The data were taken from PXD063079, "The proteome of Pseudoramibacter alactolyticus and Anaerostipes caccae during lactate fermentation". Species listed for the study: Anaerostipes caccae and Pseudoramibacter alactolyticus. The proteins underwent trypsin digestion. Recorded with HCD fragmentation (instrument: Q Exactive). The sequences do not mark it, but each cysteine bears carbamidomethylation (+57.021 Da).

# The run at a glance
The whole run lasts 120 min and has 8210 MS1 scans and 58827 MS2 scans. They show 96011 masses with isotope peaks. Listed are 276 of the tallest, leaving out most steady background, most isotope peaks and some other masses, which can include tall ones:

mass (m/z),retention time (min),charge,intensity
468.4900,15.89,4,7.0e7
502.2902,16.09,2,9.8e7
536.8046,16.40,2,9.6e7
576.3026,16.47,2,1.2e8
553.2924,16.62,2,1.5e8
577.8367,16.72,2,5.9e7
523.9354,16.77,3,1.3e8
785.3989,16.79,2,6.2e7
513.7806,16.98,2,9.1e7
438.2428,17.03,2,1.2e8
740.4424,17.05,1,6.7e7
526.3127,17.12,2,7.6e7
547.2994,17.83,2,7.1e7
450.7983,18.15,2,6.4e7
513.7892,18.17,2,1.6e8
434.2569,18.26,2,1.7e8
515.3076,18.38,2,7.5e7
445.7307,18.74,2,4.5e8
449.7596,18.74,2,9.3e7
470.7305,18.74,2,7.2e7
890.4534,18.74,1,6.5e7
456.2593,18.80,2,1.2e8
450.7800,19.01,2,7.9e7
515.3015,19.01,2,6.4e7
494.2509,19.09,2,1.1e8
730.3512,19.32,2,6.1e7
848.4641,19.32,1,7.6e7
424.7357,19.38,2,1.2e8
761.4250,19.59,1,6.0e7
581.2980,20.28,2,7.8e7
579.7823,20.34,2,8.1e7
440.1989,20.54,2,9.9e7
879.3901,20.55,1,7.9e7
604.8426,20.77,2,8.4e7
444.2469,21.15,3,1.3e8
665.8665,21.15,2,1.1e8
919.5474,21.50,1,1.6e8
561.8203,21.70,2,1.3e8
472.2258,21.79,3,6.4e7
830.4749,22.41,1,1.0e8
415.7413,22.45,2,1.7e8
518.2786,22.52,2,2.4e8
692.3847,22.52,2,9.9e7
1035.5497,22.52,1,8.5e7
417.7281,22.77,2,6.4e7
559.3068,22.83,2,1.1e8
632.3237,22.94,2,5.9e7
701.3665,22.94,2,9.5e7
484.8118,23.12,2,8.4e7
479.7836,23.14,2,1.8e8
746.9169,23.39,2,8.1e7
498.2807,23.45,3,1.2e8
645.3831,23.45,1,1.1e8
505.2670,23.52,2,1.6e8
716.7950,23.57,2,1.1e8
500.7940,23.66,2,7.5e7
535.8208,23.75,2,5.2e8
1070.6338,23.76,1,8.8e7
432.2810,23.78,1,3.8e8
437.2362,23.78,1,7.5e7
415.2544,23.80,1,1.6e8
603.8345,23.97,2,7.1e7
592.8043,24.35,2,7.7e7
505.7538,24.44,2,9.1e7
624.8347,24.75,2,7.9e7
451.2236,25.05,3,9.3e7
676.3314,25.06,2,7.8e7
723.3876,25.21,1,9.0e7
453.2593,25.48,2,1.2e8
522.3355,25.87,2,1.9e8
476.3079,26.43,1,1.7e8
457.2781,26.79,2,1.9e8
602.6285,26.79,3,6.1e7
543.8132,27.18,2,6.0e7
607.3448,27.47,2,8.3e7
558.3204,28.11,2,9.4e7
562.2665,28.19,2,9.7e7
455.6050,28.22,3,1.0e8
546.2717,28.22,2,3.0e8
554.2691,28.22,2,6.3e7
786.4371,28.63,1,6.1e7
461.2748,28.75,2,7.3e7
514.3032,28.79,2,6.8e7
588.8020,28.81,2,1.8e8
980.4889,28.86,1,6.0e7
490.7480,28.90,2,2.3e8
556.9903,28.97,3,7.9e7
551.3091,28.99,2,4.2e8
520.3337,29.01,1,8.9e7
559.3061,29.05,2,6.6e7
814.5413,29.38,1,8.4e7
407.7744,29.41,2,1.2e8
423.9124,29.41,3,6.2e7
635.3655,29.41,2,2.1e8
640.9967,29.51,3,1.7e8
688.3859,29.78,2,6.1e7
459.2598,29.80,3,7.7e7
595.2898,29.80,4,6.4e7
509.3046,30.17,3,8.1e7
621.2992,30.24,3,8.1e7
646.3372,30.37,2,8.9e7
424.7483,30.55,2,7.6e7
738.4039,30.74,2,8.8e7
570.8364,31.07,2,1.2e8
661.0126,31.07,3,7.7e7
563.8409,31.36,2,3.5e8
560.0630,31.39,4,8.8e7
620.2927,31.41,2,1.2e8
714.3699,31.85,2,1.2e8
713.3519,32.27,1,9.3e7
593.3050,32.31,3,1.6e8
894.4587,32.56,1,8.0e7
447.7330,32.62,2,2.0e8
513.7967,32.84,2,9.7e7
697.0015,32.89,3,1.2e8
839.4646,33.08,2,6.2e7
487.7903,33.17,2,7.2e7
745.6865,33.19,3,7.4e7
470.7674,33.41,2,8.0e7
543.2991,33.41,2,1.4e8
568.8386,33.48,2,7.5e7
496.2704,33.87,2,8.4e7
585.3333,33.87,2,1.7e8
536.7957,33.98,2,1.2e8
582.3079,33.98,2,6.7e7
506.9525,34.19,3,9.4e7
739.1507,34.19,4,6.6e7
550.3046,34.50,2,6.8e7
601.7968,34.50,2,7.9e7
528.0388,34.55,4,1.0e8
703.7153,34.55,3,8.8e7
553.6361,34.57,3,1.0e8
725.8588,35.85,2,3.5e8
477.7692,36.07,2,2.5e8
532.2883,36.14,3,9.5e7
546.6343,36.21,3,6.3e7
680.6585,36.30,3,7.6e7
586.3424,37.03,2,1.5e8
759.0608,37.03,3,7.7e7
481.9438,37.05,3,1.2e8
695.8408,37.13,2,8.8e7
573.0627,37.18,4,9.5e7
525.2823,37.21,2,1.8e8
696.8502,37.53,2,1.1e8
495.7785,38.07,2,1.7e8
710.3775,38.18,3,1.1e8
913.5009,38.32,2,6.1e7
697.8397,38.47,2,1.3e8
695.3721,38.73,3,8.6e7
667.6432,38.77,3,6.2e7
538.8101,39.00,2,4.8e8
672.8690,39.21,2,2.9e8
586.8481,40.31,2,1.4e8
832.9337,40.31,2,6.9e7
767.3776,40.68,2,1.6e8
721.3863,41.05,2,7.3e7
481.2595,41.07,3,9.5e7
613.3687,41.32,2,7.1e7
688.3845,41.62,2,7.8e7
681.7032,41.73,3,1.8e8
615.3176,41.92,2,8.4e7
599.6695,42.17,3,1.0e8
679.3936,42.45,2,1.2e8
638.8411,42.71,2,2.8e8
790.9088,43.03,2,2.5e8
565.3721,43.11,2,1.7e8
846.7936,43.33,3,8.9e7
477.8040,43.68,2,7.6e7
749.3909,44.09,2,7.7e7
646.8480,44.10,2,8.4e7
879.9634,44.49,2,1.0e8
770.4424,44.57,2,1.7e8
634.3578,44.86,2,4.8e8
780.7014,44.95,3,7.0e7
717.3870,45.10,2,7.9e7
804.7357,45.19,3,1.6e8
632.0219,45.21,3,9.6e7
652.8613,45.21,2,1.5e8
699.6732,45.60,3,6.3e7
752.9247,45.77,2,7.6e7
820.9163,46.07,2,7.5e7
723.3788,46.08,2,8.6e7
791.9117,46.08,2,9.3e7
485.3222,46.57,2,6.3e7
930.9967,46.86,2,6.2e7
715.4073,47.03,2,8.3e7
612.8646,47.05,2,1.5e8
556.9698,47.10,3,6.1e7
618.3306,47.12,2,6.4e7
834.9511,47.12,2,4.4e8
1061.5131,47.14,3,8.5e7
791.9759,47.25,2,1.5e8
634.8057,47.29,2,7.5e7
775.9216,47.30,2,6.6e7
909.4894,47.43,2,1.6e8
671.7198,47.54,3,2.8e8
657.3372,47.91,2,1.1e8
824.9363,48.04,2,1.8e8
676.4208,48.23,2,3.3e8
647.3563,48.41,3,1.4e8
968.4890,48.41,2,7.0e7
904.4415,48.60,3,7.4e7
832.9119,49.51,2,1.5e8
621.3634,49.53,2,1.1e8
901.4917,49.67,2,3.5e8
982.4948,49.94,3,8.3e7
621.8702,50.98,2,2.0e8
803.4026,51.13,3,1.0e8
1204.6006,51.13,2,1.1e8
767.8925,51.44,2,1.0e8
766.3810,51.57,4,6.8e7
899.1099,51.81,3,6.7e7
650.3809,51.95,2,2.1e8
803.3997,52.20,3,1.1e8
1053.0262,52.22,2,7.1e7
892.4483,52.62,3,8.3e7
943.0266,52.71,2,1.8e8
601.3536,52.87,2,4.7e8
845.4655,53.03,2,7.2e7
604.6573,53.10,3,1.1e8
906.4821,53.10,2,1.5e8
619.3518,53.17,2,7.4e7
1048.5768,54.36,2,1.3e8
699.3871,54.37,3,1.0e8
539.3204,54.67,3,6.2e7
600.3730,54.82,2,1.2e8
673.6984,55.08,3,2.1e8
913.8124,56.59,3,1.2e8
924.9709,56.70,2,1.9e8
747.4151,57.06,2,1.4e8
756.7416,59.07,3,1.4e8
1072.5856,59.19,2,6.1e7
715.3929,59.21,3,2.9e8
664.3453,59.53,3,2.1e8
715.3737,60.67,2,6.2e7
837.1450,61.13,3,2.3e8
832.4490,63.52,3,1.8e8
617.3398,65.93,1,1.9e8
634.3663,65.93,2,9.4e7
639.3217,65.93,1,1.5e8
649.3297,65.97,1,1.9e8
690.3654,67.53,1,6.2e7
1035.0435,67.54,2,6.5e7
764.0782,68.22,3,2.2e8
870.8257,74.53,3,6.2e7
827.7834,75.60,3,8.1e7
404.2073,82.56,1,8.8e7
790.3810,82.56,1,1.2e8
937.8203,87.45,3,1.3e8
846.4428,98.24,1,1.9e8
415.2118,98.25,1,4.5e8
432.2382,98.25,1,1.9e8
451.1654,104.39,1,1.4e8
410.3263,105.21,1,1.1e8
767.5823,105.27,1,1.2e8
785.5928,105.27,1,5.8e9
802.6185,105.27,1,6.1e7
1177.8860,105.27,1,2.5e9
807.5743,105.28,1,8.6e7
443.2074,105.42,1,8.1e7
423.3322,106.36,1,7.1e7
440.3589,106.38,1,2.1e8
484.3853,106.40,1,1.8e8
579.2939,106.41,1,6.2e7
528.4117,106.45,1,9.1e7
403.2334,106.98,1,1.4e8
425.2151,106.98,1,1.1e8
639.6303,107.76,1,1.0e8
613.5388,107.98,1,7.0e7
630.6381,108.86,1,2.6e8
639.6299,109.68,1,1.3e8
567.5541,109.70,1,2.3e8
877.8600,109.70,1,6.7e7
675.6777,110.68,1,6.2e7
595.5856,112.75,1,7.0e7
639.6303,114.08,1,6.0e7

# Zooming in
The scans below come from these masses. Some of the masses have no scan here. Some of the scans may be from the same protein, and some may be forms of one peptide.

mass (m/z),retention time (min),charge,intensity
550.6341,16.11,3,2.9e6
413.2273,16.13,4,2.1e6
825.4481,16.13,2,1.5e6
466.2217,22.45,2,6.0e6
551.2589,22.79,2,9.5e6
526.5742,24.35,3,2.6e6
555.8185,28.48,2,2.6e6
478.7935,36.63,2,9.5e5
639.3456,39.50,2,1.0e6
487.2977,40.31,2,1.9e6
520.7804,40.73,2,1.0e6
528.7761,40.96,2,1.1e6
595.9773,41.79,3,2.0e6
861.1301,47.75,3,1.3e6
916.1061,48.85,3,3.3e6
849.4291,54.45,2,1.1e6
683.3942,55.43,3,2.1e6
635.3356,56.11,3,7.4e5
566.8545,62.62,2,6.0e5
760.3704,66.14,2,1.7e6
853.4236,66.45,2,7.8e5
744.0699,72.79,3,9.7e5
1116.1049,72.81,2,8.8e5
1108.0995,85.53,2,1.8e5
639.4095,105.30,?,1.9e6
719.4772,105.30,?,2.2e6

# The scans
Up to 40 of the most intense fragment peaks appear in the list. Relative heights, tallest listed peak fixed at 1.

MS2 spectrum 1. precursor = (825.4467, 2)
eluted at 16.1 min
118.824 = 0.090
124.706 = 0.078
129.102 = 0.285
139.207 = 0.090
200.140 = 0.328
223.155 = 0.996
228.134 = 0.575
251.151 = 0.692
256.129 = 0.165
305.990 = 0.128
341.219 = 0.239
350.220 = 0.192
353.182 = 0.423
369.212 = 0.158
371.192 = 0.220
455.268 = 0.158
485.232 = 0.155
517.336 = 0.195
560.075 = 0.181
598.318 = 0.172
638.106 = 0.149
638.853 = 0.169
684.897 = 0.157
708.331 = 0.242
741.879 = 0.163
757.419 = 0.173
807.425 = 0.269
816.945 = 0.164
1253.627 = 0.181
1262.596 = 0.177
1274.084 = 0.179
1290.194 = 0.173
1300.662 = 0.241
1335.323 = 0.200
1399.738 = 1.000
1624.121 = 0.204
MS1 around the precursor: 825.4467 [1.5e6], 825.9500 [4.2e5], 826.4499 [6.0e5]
Proposed peptide: HIVEDNPKAEELKK (90%)
Ions assigned: y1-H2O 129.10 | KA internal 200.14 | a2 223.16 | b2 251.15 | b3 350.22 | y4 517.34 | b6 708.33 | p-NH3²⁺ 816.95 | b11 1262.60 | y11 1300.66 | y12 1399.74

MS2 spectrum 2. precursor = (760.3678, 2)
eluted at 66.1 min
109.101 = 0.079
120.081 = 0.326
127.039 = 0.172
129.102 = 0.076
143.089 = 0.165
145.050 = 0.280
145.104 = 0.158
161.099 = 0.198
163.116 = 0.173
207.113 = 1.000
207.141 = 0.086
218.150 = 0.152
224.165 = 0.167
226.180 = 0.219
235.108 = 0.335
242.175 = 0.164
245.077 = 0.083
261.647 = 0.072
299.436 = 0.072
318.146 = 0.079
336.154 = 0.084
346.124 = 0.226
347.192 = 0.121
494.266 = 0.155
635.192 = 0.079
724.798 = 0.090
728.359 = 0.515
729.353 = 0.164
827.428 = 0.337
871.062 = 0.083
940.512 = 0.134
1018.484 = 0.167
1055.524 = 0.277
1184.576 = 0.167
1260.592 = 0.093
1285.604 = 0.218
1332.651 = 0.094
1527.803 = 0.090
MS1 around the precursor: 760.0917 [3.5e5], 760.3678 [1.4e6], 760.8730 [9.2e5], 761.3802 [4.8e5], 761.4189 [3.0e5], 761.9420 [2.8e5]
Proposed peptide: SFTEDLVSFFEAK (99%)
Ions assigned: F immonium 120.08 | y1-H2O 129.10 | a2 207.11 | y2 218.15 | b2 235.11 | ED internal 245.08 | b3-H2O 318.15 | b3 336.15 | TED internal 346.12 | y3 347.19 | y4 494.27 | y6 728.36 | y7 827.43 | y8 940.51 | y9 1055.52 | y10 1184.58

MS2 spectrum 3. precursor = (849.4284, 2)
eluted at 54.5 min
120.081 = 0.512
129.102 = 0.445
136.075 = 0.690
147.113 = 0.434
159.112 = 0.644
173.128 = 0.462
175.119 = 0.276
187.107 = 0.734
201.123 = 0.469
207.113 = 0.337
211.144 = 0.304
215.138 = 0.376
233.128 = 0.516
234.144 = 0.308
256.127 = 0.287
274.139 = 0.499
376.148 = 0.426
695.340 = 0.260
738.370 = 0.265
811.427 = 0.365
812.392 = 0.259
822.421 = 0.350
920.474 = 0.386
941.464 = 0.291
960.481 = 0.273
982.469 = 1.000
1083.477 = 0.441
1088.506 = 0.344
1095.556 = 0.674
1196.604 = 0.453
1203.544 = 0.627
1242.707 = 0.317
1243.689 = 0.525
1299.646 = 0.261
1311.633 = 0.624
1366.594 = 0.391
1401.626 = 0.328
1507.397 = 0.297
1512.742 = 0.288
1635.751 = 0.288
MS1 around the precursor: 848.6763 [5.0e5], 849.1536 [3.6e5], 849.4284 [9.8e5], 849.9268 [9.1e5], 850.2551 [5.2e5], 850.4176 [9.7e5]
Proposed peptide: SVSLDTLCDVFQVSK (99%)
Ions assigned: F immonium 120.08 | y1-H2O 129.10 | y1 147.11 | a2 159.11 | b2 187.11 | y2 234.14 | b3-H2O 256.13 | b3 274.14 | y7 822.42 | y8 982.47 | y9 1095.56 | y10 1196.60 | y11 1311.63

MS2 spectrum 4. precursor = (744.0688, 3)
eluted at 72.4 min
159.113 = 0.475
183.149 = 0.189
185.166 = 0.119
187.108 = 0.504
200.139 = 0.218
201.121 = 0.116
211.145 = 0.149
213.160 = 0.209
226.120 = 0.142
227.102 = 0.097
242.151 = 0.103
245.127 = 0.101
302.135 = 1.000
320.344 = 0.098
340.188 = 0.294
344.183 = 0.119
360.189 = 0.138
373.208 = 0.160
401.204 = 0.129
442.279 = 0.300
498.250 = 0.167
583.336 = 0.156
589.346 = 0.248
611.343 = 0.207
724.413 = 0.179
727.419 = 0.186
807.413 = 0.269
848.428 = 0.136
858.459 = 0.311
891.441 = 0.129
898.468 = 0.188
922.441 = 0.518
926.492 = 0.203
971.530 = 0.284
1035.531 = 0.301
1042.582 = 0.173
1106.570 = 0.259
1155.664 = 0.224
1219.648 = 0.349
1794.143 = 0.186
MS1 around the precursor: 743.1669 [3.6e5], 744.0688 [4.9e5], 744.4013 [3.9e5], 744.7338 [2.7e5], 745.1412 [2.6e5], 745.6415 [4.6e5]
Proposed peptide: SVDVPLETGILAIDAM[Oxidation]FPIGR (99%)
Ions assigned: a2 159.11 | PL-CO internal 183.15 | b2 187.11 | PL internal 211.15 | FP internal 245.13 | b3 302.14 | PLE internal 340.19 | LET internal 344.18 | a4 373.21 | b4 401.20 | y4 442.28 | b5 498.25 | y5 589.35 | b6 611.34 | y7 807.41 | y16-NH3²⁺ 858.46 | y8 922.44 | y9-CH4SO 971.53 | y9 1035.53 | y10 1106.57 | y11 1219.65

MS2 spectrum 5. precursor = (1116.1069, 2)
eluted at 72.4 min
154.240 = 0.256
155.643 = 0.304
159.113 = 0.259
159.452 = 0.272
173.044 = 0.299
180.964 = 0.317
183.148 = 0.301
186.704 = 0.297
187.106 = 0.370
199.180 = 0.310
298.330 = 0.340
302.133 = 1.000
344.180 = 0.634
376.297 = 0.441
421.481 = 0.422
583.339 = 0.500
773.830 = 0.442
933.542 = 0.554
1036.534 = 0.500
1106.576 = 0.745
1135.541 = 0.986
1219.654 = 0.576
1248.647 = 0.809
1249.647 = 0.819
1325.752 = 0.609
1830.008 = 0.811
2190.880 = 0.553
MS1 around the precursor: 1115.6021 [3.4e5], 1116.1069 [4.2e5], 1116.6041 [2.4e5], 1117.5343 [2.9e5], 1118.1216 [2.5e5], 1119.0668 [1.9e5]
Proposed peptide: SVDVPLETGILAIDAM[Oxidation]FPIGR with an M+1 precursor (60%)
Ions assigned: a2 159.11 | b2 187.11 | b3 302.13 | LET internal 344.18 | y10 1106.58 | y11 1219.65 | y17 1830.01

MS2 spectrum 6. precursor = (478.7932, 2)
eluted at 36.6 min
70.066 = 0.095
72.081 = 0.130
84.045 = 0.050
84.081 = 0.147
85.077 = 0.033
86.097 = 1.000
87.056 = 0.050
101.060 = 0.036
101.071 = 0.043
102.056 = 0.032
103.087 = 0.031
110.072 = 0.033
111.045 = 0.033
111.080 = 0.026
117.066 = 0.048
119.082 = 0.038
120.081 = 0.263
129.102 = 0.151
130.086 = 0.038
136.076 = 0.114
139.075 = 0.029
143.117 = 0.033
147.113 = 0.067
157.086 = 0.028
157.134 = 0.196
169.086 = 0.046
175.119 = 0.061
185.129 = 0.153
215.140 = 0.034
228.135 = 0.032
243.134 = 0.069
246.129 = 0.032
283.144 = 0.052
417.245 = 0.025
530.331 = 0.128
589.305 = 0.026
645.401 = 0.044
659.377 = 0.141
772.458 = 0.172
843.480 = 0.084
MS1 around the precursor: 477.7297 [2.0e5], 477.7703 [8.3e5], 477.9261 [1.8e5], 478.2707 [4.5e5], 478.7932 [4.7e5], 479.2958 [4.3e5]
Proposed peptide: LALEIIER (99%)
Ions assigned: E-H2O immonium 84.05 | L/I immonium 86.10 | E immonium 102.06 | a2 157.13 | y1 175.12 | b2 185.13 | LE-CO internal 215.14 | LE internal 243.13 | y3 417.25 | y4 530.33 | y5 659.38 | y6 772.46

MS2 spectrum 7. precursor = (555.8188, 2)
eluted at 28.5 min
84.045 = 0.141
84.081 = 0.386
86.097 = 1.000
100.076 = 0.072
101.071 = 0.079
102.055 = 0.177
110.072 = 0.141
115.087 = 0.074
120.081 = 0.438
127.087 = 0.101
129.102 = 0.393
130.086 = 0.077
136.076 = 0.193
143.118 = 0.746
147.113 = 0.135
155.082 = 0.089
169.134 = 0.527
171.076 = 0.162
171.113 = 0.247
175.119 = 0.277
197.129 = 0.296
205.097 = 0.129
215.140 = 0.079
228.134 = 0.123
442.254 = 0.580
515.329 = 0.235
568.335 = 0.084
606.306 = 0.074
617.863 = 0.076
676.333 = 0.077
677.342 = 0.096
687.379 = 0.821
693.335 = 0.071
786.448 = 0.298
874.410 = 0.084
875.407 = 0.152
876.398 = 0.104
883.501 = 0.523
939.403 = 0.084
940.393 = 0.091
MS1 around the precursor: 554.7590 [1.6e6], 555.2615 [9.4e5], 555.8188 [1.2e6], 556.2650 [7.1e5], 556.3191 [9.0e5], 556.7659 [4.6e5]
Proposed peptide: AGVPVGDALVGR (90%)
Ions assigned: L/I immonium 86.10 | a2 101.07 | VP-CO internal 169.13 | y1 175.12 | VP internal 197.13 | b3 228.13 | y9²⁺ 442.25 | y5 515.33 | y7 687.38 | y8 786.45 | y9 883.50

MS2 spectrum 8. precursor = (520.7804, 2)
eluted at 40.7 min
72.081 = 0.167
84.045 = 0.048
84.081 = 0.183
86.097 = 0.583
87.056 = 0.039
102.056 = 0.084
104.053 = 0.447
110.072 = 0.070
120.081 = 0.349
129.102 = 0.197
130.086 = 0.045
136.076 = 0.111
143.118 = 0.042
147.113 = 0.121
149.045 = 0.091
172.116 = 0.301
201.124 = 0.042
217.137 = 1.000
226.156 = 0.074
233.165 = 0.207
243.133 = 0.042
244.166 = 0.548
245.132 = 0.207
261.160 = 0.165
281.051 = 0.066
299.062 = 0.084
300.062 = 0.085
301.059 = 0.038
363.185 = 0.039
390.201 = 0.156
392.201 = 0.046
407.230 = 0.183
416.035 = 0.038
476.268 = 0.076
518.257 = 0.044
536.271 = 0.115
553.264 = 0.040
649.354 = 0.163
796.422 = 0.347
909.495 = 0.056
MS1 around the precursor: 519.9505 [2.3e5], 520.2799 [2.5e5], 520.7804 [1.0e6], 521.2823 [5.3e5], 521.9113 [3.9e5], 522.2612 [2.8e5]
Proposed peptide: MLFIEYPK (99%)
Ions assigned: E-H2O immonium 84.05 | K-NH3 immonium 84.08 | L/I immonium 86.10 | E immonium 102.06 | M immonium 104.05 | F immonium 120.08 | y1-H2O 129.10 | y1-NH3 130.09 | Y immonium 136.08 | y1 147.11 | a2 217.14 | y2-H2O 226.16 | LF-CO internal 233.17 | IE internal 243.13 | y2 244.17 | b2 245.13 | LF internal 261.16 | y3-NH3 390.20 | b3 392.20 | y3 407.23 | y4-H2O 518.26 | y4 536.27 | FIEY internal 553.26 | y5 649.35 | y6 796.42

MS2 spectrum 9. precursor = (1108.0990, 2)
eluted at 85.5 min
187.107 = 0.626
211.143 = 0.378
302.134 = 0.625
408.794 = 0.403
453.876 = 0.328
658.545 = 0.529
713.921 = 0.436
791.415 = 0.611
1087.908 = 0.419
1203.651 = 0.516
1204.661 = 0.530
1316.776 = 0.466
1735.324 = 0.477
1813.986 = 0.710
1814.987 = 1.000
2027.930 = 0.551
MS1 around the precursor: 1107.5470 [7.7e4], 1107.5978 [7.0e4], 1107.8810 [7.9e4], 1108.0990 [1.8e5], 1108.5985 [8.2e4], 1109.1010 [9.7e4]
Proposed peptide: SVDVPLETGILAIDAMFPIGR with an M+1 precursor (85%)
Ions assigned: b2 187.11 | b3 302.13 | y7 791.42 | y11 1203.65 | y11 13C 1204.66 | y17 1813.99 | y17 13C 1814.99

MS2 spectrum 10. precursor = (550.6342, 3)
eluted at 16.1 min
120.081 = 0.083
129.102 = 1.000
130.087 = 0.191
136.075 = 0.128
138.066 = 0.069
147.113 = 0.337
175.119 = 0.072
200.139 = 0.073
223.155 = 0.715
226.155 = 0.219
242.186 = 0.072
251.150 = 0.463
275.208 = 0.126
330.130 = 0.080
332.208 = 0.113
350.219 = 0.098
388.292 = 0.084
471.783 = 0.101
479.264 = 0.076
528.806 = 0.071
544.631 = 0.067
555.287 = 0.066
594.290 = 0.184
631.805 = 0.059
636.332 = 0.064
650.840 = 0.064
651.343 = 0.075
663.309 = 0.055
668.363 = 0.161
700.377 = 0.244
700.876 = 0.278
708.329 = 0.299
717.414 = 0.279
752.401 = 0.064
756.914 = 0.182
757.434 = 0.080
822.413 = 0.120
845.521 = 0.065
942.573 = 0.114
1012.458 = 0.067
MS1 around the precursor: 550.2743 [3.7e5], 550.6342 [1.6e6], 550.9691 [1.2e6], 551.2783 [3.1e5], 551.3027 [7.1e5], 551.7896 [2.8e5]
The same neutral mass as scan 1, in a different charge state and at about the same time. Shared peaks include that scan's b2, b3 and b6.
Proposed peptide: HIVEDNPKAEELKK (99%)
Ions assigned: y1-H2O 129.10 | y1-NH3 130.09 | y1 147.11 | KA internal 200.14 | a2 223.16 | PK internal 226.16 | LK internal 242.19 | b2 251.15 | y2 275.21 | AEE internal 330.13 | b3-H2O 332.21 | b3 350.22 | y3 388.29 | y8²⁺ 471.78 | b4 479.26 | y9²⁺ 528.81 | p-H2O³⁺ 544.63 | b5 594.29 | b11²⁺ 631.81 | y11²⁺ 650.84 | y11²⁺ 13C 651.34 | PKAEEL internal 668.36 | y12²⁺ 700.38 | y12²⁺ 13C 700.88 | b6 708.33 | y6 717.41 | b13²⁺ 752.40 | y13²⁺ 756.91 | y8 942.57

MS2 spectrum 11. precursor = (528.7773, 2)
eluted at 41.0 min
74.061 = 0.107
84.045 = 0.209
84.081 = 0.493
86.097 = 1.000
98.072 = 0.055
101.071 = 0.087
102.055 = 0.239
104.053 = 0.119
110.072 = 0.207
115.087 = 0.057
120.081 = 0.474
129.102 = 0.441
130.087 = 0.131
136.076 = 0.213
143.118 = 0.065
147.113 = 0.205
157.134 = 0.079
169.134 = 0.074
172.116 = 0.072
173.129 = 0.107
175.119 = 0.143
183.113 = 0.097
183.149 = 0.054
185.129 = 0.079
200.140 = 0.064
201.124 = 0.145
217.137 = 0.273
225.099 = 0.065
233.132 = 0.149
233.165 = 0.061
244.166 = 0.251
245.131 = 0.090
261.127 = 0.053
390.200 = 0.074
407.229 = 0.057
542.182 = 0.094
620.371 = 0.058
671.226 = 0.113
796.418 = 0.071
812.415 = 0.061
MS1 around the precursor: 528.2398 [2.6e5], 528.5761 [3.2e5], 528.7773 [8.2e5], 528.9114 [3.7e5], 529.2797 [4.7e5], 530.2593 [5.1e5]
Relative to scan 8, this peptide measures about 15.99 Da heavier. The peaks in common include that scan's y1, y2, y3 and y6. Shifted by that mass: that scan's b2 to 261.13.
Proposed peptide: M[Oxidation]LFIEYPK (99%)
Ions assigned: E-H2O immonium 84.05 | K-NH3 immonium 84.08 | L/I immonium 86.10 | E immonium 102.06 | M immonium 104.05 | F immonium 120.08 | y1-H2O 129.10 | y1-NH3 130.09 | Y immonium 136.08 | y1 147.11 | a2 233.13 | y2 244.17 | b2 261.13 | y3-NH3 390.20 | y3 407.23 | y6 796.42

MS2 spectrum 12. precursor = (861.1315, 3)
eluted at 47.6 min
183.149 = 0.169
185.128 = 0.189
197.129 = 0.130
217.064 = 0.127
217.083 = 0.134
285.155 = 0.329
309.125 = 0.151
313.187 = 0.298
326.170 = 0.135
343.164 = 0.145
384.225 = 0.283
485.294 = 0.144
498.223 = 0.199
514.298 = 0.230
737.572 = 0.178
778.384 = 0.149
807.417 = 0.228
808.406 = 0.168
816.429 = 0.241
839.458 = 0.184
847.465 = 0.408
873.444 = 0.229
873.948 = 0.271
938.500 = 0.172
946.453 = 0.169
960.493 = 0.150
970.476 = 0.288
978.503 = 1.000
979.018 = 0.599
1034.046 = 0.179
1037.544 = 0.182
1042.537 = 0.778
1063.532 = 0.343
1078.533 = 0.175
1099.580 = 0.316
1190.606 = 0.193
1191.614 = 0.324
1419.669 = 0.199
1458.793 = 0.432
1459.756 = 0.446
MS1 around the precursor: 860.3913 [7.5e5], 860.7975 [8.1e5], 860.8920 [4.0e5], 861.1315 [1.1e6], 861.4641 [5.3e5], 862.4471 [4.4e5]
Proposed peptide: VVNALGAPIDGN[Deamidated]GPIKTDGYLPIER with an M+1 precursor (90%)
Ions assigned: AL internal 185.13 | TD internal 217.08 | VNA internal 285.16 | b3 313.19 | PID internal 326.17 | b4 384.23 | PIDGN[Deamidated] internal 498.22 | y4 514.30 | y15-NH3²⁺ 807.42 | y7 847.47 | y16²⁺ 873.44 | y16²⁺ 13C 873.95 | y18²⁺ 978.50 | b21²⁺ 1034.05 | y20²⁺ 1042.54 | y9 1063.53 | y13 1458.79

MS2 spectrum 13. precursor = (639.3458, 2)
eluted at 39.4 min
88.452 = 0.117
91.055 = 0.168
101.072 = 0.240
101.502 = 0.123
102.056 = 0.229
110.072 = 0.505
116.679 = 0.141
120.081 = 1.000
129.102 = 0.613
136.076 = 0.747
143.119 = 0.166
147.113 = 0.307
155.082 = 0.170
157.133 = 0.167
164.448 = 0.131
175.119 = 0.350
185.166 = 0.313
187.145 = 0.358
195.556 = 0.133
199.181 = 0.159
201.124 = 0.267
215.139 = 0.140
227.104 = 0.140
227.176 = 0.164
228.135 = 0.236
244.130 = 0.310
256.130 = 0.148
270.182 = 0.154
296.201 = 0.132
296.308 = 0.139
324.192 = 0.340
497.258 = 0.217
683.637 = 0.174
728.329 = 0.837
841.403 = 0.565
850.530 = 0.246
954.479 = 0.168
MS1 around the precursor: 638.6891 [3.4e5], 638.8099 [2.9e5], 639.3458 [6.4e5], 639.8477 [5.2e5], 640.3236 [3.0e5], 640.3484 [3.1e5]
Proposed peptide: [Gln->pyro-Glu]-QVILLCAANHR (99%)
Ions assigned: Q immonium 101.07 | H immonium 110.07 | y1 175.12 | a3 296.20 | b3 324.19 | y4 497.26 | y6 728.33 | y7 841.40 | y8 954.48

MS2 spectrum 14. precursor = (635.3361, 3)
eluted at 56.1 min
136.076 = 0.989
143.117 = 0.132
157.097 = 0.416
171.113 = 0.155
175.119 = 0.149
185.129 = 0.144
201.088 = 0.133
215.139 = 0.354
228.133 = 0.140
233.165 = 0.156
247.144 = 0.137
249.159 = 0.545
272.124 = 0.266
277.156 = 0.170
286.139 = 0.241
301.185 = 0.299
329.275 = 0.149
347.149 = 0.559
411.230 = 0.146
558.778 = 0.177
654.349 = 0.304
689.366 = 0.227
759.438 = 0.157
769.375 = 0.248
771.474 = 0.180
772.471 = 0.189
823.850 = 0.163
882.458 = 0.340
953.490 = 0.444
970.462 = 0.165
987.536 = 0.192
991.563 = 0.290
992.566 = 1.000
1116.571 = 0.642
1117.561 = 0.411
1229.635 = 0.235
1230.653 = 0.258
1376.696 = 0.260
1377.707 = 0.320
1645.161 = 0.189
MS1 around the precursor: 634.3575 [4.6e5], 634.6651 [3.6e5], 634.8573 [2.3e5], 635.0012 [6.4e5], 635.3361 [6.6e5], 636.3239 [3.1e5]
Proposed peptide: GVEAAVFLYALDKDTYK with an M+1 precursor (99%)
Ions assigned: Y immonium 136.08 | AV-CO internal 143.12 | b2 157.10 | AV internal 171.11 | AL internal 185.13 | EA internal 201.09 | VF internal 247.14 | LY-CO internal 249.16 | EAA internal 272.12 | LY internal 277.16 | b3 286.14 | y3 411.23 | y9²⁺ 558.78 | y5 654.35 | b13²⁺ 689.37 | y6 769.38 | y7 882.46 | y8 953.49 | y9 1116.57 | y10 1229.64 | y11 1376.70 | y11 13C 1377.71

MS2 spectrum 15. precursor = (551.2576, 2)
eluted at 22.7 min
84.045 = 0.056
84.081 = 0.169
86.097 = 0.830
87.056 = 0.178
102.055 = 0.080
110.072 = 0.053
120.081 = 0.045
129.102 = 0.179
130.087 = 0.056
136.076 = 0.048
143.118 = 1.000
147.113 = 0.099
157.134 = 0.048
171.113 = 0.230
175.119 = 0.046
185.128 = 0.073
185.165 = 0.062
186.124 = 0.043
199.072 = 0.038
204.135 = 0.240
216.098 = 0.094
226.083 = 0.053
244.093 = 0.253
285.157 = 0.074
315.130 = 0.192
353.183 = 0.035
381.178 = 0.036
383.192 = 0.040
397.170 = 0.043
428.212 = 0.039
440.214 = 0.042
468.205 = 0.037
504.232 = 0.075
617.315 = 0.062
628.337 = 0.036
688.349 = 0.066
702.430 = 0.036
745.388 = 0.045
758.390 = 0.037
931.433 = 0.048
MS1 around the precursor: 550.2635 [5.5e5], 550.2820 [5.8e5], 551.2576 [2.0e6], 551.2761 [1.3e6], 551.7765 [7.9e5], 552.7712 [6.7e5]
Proposed peptide: not identified

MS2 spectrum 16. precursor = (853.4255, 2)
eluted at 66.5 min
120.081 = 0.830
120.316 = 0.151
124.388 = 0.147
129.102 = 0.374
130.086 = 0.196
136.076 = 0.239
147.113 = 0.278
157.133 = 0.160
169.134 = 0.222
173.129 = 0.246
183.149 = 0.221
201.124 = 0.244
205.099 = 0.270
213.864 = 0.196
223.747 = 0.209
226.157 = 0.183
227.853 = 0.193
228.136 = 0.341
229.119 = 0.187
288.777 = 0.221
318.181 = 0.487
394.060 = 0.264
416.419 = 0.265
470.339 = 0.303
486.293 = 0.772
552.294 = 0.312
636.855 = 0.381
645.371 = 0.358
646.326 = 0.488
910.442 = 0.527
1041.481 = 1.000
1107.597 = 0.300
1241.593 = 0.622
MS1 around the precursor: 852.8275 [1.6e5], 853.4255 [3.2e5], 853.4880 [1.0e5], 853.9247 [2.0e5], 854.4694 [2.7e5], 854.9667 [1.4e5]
Proposed peptide: FGIFSLMTYCPLEK (99%)
Ions assigned: F immonium 120.08 | y1-H2O 129.10 | y1-NH3 130.09 | Y immonium 136.08 | y1 147.11 | SL-CO internal 173.13 | SL internal 201.12 | b2 205.10 | b3 318.18 | y4 486.29 | y5 646.33 | y7 910.44 | y8 1041.48 | y10 1241.59

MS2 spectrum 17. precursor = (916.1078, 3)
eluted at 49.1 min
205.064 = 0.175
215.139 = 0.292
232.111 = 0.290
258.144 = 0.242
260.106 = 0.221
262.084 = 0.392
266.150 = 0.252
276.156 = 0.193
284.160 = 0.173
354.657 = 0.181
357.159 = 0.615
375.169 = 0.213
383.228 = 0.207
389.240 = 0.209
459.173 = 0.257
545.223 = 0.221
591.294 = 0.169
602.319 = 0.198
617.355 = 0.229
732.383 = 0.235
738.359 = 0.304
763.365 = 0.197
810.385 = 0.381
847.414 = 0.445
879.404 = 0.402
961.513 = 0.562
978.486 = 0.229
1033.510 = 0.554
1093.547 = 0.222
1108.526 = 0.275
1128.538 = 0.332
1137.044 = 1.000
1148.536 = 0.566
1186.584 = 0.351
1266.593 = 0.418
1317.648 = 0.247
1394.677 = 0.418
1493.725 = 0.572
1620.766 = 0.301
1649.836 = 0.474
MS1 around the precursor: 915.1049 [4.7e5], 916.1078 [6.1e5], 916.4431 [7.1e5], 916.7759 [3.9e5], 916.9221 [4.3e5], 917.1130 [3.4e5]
Proposed peptide: ITCVSMGNPHGVVFVDSVDDLDIEK (99%)
Ions assigned: b2 215.14 | CV-CO internal 232.11 | y2-H2O 258.14 | CV internal 260.11 | TC internal 262.08 | y2 276.16 | b3-H2O 357.16 | b3 375.17 | y3 389.24 | DDLD internal 459.17 | y5 617.36 | y6 732.38 | y13-H2O²⁺ 738.36 | y7 847.41 | y9 1033.51 | y21-NH3²⁺ 1128.54 | y21²⁺ 1137.04 | y10 1148.54 | y22²⁺ 1186.58 | y23²⁺ 1266.59 | y12 1394.68 | y13 1493.73 | y15 1649.84

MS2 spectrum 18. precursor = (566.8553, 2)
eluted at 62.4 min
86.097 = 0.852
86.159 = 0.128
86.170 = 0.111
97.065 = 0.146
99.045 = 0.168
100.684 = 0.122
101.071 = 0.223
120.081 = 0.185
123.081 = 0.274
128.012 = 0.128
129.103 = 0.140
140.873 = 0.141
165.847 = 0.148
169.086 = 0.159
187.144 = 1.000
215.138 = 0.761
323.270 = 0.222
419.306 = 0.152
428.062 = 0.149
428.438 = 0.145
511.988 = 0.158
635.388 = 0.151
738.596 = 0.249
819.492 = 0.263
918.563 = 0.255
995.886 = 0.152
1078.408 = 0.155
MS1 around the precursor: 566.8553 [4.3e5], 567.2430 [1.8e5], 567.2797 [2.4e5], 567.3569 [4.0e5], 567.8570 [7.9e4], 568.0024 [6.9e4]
Proposed peptide: TLVILDIFAK (50%)
Ions assigned: L/I immonium 86.10 | F immonium 120.08 | y1-H2O 129.10 | a2 187.14 | b2 215.14 | y7 819.49 | y8 918.56

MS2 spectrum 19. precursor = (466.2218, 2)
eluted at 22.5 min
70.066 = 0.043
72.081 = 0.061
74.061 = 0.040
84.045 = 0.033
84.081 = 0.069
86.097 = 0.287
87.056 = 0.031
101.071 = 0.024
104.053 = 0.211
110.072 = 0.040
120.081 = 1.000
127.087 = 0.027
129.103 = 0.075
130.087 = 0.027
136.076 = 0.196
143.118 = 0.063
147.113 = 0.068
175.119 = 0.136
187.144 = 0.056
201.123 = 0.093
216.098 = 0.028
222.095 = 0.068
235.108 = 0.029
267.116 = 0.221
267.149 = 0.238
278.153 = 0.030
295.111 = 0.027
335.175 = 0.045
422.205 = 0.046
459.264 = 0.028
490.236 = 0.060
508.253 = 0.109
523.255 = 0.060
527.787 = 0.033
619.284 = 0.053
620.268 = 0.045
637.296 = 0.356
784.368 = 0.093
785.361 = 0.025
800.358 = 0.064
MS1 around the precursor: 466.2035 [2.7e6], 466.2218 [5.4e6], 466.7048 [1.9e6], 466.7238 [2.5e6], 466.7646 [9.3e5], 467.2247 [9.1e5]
Proposed peptide: FFNTSGMK (99%)
Ions assigned: T immonium 74.06 | K-NH3 immonium 84.08 | N immonium 87.06 | M immonium 104.05 | F immonium 120.08 | y1-H2O 129.10 | y1-NH3 130.09 | y1 147.11 | NT internal 216.10 | a2 267.15 | y2 278.15 | y3 335.18 | y4 422.21 | y5 523.26 | y6-H2O 619.28 | y6-NH3 620.27 | y6 637.30 | y7 784.37

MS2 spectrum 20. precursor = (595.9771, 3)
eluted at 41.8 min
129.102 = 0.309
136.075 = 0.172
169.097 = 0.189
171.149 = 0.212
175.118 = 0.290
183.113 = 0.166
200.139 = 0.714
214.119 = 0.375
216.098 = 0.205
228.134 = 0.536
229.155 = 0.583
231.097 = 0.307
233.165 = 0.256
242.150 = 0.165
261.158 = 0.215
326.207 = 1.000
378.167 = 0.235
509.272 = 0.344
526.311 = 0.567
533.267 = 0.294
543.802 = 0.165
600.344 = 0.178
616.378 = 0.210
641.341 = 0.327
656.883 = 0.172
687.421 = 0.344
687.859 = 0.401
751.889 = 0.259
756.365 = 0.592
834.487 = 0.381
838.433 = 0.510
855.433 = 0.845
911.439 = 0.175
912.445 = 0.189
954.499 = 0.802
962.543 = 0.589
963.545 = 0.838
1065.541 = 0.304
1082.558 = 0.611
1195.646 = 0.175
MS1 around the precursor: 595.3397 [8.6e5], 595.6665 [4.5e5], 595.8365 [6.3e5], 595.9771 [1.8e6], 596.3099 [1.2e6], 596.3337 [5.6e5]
Proposed peptide: VNTEFIQVVDDHTIR (99%)
Ions assigned: y1 175.12 | b2 214.12 | TEF internal 378.17 | y4 526.31 | y9-NH3²⁺ 533.27 | y5 641.34 | y6 756.37 | y7 855.43 | y8 954.50 | y9-NH3 1065.54 | y9 1082.56 | y10 1195.65

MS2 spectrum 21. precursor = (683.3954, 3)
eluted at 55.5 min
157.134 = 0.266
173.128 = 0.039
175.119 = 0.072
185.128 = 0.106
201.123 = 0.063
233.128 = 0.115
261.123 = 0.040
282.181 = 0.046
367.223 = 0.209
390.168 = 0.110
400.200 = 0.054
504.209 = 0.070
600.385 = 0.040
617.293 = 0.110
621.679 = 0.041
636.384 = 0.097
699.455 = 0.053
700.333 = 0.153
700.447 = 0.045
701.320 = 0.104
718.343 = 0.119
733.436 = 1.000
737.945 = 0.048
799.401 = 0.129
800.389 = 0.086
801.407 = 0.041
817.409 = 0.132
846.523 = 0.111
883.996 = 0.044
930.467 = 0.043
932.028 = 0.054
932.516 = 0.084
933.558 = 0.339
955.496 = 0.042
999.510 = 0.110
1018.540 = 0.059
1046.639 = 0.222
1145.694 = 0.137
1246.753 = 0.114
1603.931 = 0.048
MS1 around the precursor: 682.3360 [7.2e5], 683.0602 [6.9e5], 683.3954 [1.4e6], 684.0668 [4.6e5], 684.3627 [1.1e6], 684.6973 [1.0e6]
Proposed peptide: ALPYENLTVISLPGYLKR with an M+1 precursor (90%) or ALPYEN[Deamidated]LTVISLPGYLKR (5%)
Ions assigned (best match): a2 157.13 | TV-CO internal 173.13 | y1 175.12 | b2 185.13 | TV internal 201.12 | PY-CO internal 233.13 | PY internal 261.12 | b3 282.18 | y6²⁺ 367.22 | PYE internal 390.17 | PYEN internal 504.21 | PYENL internal 617.29 | y5 636.38 | PYENLT internal 718.34 | y6 733.44 | b7 801.41 | y7 846.52 | y16²⁺ 932.03 | y8 933.56 | y9 1046.64 | y10 1145.69 | y11 1246.75

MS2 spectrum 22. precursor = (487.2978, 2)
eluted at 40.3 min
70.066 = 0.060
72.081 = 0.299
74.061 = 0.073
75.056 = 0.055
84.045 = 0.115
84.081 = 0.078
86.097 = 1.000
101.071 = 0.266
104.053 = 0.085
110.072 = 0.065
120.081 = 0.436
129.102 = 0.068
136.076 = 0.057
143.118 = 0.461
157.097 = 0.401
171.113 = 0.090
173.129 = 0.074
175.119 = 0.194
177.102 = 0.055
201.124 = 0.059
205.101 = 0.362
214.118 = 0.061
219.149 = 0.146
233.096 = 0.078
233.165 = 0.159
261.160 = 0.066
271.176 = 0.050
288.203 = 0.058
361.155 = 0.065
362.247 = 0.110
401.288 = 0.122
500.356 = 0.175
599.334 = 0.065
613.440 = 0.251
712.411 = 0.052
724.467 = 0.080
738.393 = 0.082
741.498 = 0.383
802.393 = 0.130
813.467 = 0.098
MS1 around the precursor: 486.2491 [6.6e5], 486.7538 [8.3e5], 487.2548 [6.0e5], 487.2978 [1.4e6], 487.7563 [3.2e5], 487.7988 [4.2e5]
Proposed peptide: TMQLVLLR (99%)
Ions assigned: V immonium 72.08 | a1 74.06 | Q-NH3 immonium 84.05 | L/I immonium 86.10 | Q immonium 101.07 | M immonium 104.05 | y1 175.12 | a2 205.10 | b2 233.10 | y2-NH3 271.18 | y2 288.20 | b3 361.16 | y3 401.29 | y4 500.36 | y5 613.44 | y6-NH3 724.47 | y6 741.50

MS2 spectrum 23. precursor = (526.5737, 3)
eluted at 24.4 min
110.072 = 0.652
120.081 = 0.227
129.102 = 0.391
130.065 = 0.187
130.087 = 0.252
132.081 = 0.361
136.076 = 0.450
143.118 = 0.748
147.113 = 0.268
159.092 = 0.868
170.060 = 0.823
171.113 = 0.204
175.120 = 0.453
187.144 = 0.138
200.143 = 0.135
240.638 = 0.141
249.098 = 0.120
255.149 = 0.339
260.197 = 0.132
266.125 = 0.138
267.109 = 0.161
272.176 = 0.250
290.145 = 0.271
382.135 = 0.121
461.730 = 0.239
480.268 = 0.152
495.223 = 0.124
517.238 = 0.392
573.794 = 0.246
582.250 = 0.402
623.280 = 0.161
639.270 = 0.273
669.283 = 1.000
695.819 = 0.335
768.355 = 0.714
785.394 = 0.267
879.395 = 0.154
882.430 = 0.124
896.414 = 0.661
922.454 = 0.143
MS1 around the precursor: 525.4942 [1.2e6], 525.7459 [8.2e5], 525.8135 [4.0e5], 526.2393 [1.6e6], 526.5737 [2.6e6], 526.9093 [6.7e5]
Proposed peptide: WLDEHQVSYEDR with an M+1 precursor (99%)
Ions assigned: H immonium 110.07 | Y immonium 136.08 | W immonium 159.09 | y1 175.12 | EH-H2O internal 249.10 | HQ internal 266.13 | EH internal 267.11 | a2 272.18 | y2 290.15 | DEH internal 382.14 | LDEH internal 495.22 | y8²⁺ 517.24 | y4 582.25 | y10²⁺ 639.27 | y5 669.28 | y11²⁺ 695.82 | y6 768.36 | y7-NH3 879.40 | y7 896.41

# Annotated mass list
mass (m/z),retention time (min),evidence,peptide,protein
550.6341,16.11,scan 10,HIVEDNPKAEELKK,"Transcriptional regulator, Spx/MgsR family (B0MC65)"
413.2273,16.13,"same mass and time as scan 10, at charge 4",HIVEDNPKAEELKK,"Transcriptional regulator, Spx/MgsR family (B0MC65)"
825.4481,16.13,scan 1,HIVEDNPKAEELKK,"Transcriptional regulator, Spx/MgsR family (B0MC65)"
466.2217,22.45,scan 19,FFNTSGMK,"Transcriptional regulator, Spx/MgsR family (B0MC65)"
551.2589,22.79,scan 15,not assigned,-
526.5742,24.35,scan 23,WLDEHQVSYEDR with an M+1 precursor,"Transcriptional regulator, Spx/MgsR family (B0MC65)"
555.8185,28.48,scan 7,AGVPVGDALVGR,atpA
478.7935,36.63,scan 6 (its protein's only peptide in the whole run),LALEIIER,nth (rests on one peptide)
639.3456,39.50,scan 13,[Gln->pyro-Glu]-QVILLCAANHR,atpA
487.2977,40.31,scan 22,TMQLVLLR,gpmA
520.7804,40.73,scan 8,MLFIEYPK,"Transcriptional regulator, Spx/MgsR family (B0MC65)"
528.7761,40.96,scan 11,M[Oxidation]LFIEYPK,"Transcriptional regulator, Spx/MgsR family (B0MC65)"
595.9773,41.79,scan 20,VNTEFIQVVDDHTIR,dapF
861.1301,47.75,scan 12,VVNALGAPIDGN[Deamidated]GPIKTDGYLPIER with an M+1 precursor,atpA
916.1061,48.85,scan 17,ITCVSMGNPHGVVFVDSVDDLDIEK,dapF
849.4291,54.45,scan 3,SVSLDTLCDVFQVSK,"Transcriptional regulator, DeoR family (B0MA48)"
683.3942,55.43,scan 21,ALPYENLTVISLPGYLKR with an M+1 precursor,"Transcriptional regulator, DeoR family (B0MA48)"
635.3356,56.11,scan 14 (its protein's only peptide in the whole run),GVEAAVFLYALDKDTYK with an M+1 precursor,DHHA1 domain protein (B0MD22) (rests on one peptide)
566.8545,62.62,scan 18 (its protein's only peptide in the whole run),TLVILDIFAK (uncertain),"hflX, if the peptide is right (rests on one peptide)"
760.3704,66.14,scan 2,SFTEDLVSFFEAK,atpA
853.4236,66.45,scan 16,FGIFSLMTYCPLEK,"Transcriptional regulator, DeoR family (B0MA48)"
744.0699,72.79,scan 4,SVDVPLETGILAIDAM[Oxidation]FPIGR,atpA
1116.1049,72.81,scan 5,SVDVPLETGILAIDAM[Oxidation]FPIGR with an M+1 precursor (uncertain),"atpA, if the peptide is right"
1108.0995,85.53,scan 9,SVDVPLETGILAIDAMFPIGR with an M+1 precursor,atpA
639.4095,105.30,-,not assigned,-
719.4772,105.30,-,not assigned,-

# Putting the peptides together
- Scans 1, 8, 10, 11, 19 and 23: 4 peptides of Transcriptional regulator, Spx/MgsR family (ANACAC_01156, B0MC65, Anaerostipes caccae). These scans cover residues 1-8, 18-43 and 55-62 of its 116 residues.
- Scans 2, 4, 7, 9, 12 and 13: 5 peptides of ATP synthase subunit alpha (atpA, B0MJ79, Anaerostipes caccae). These scans cover residues 99-135, 145-165, 437-447 and 459-471 of its 502 residues. Scan 5 may belong here too.
- Scans 3, 16 and 21: 3 peptides of Transcriptional regulator, DeoR family (ANACAC_00422, B0MA48, Anaerostipes caccae). These scans cover residues 29-43, 141-158 and 223-236 of its 265 residues.
- Scans 17 and 20: 2 peptides of Diaminopimelate epimerase (dapF, B0ME98, Anaerostipes caccae). These scans cover residues 161-185 and 200-214 of its 285 residues.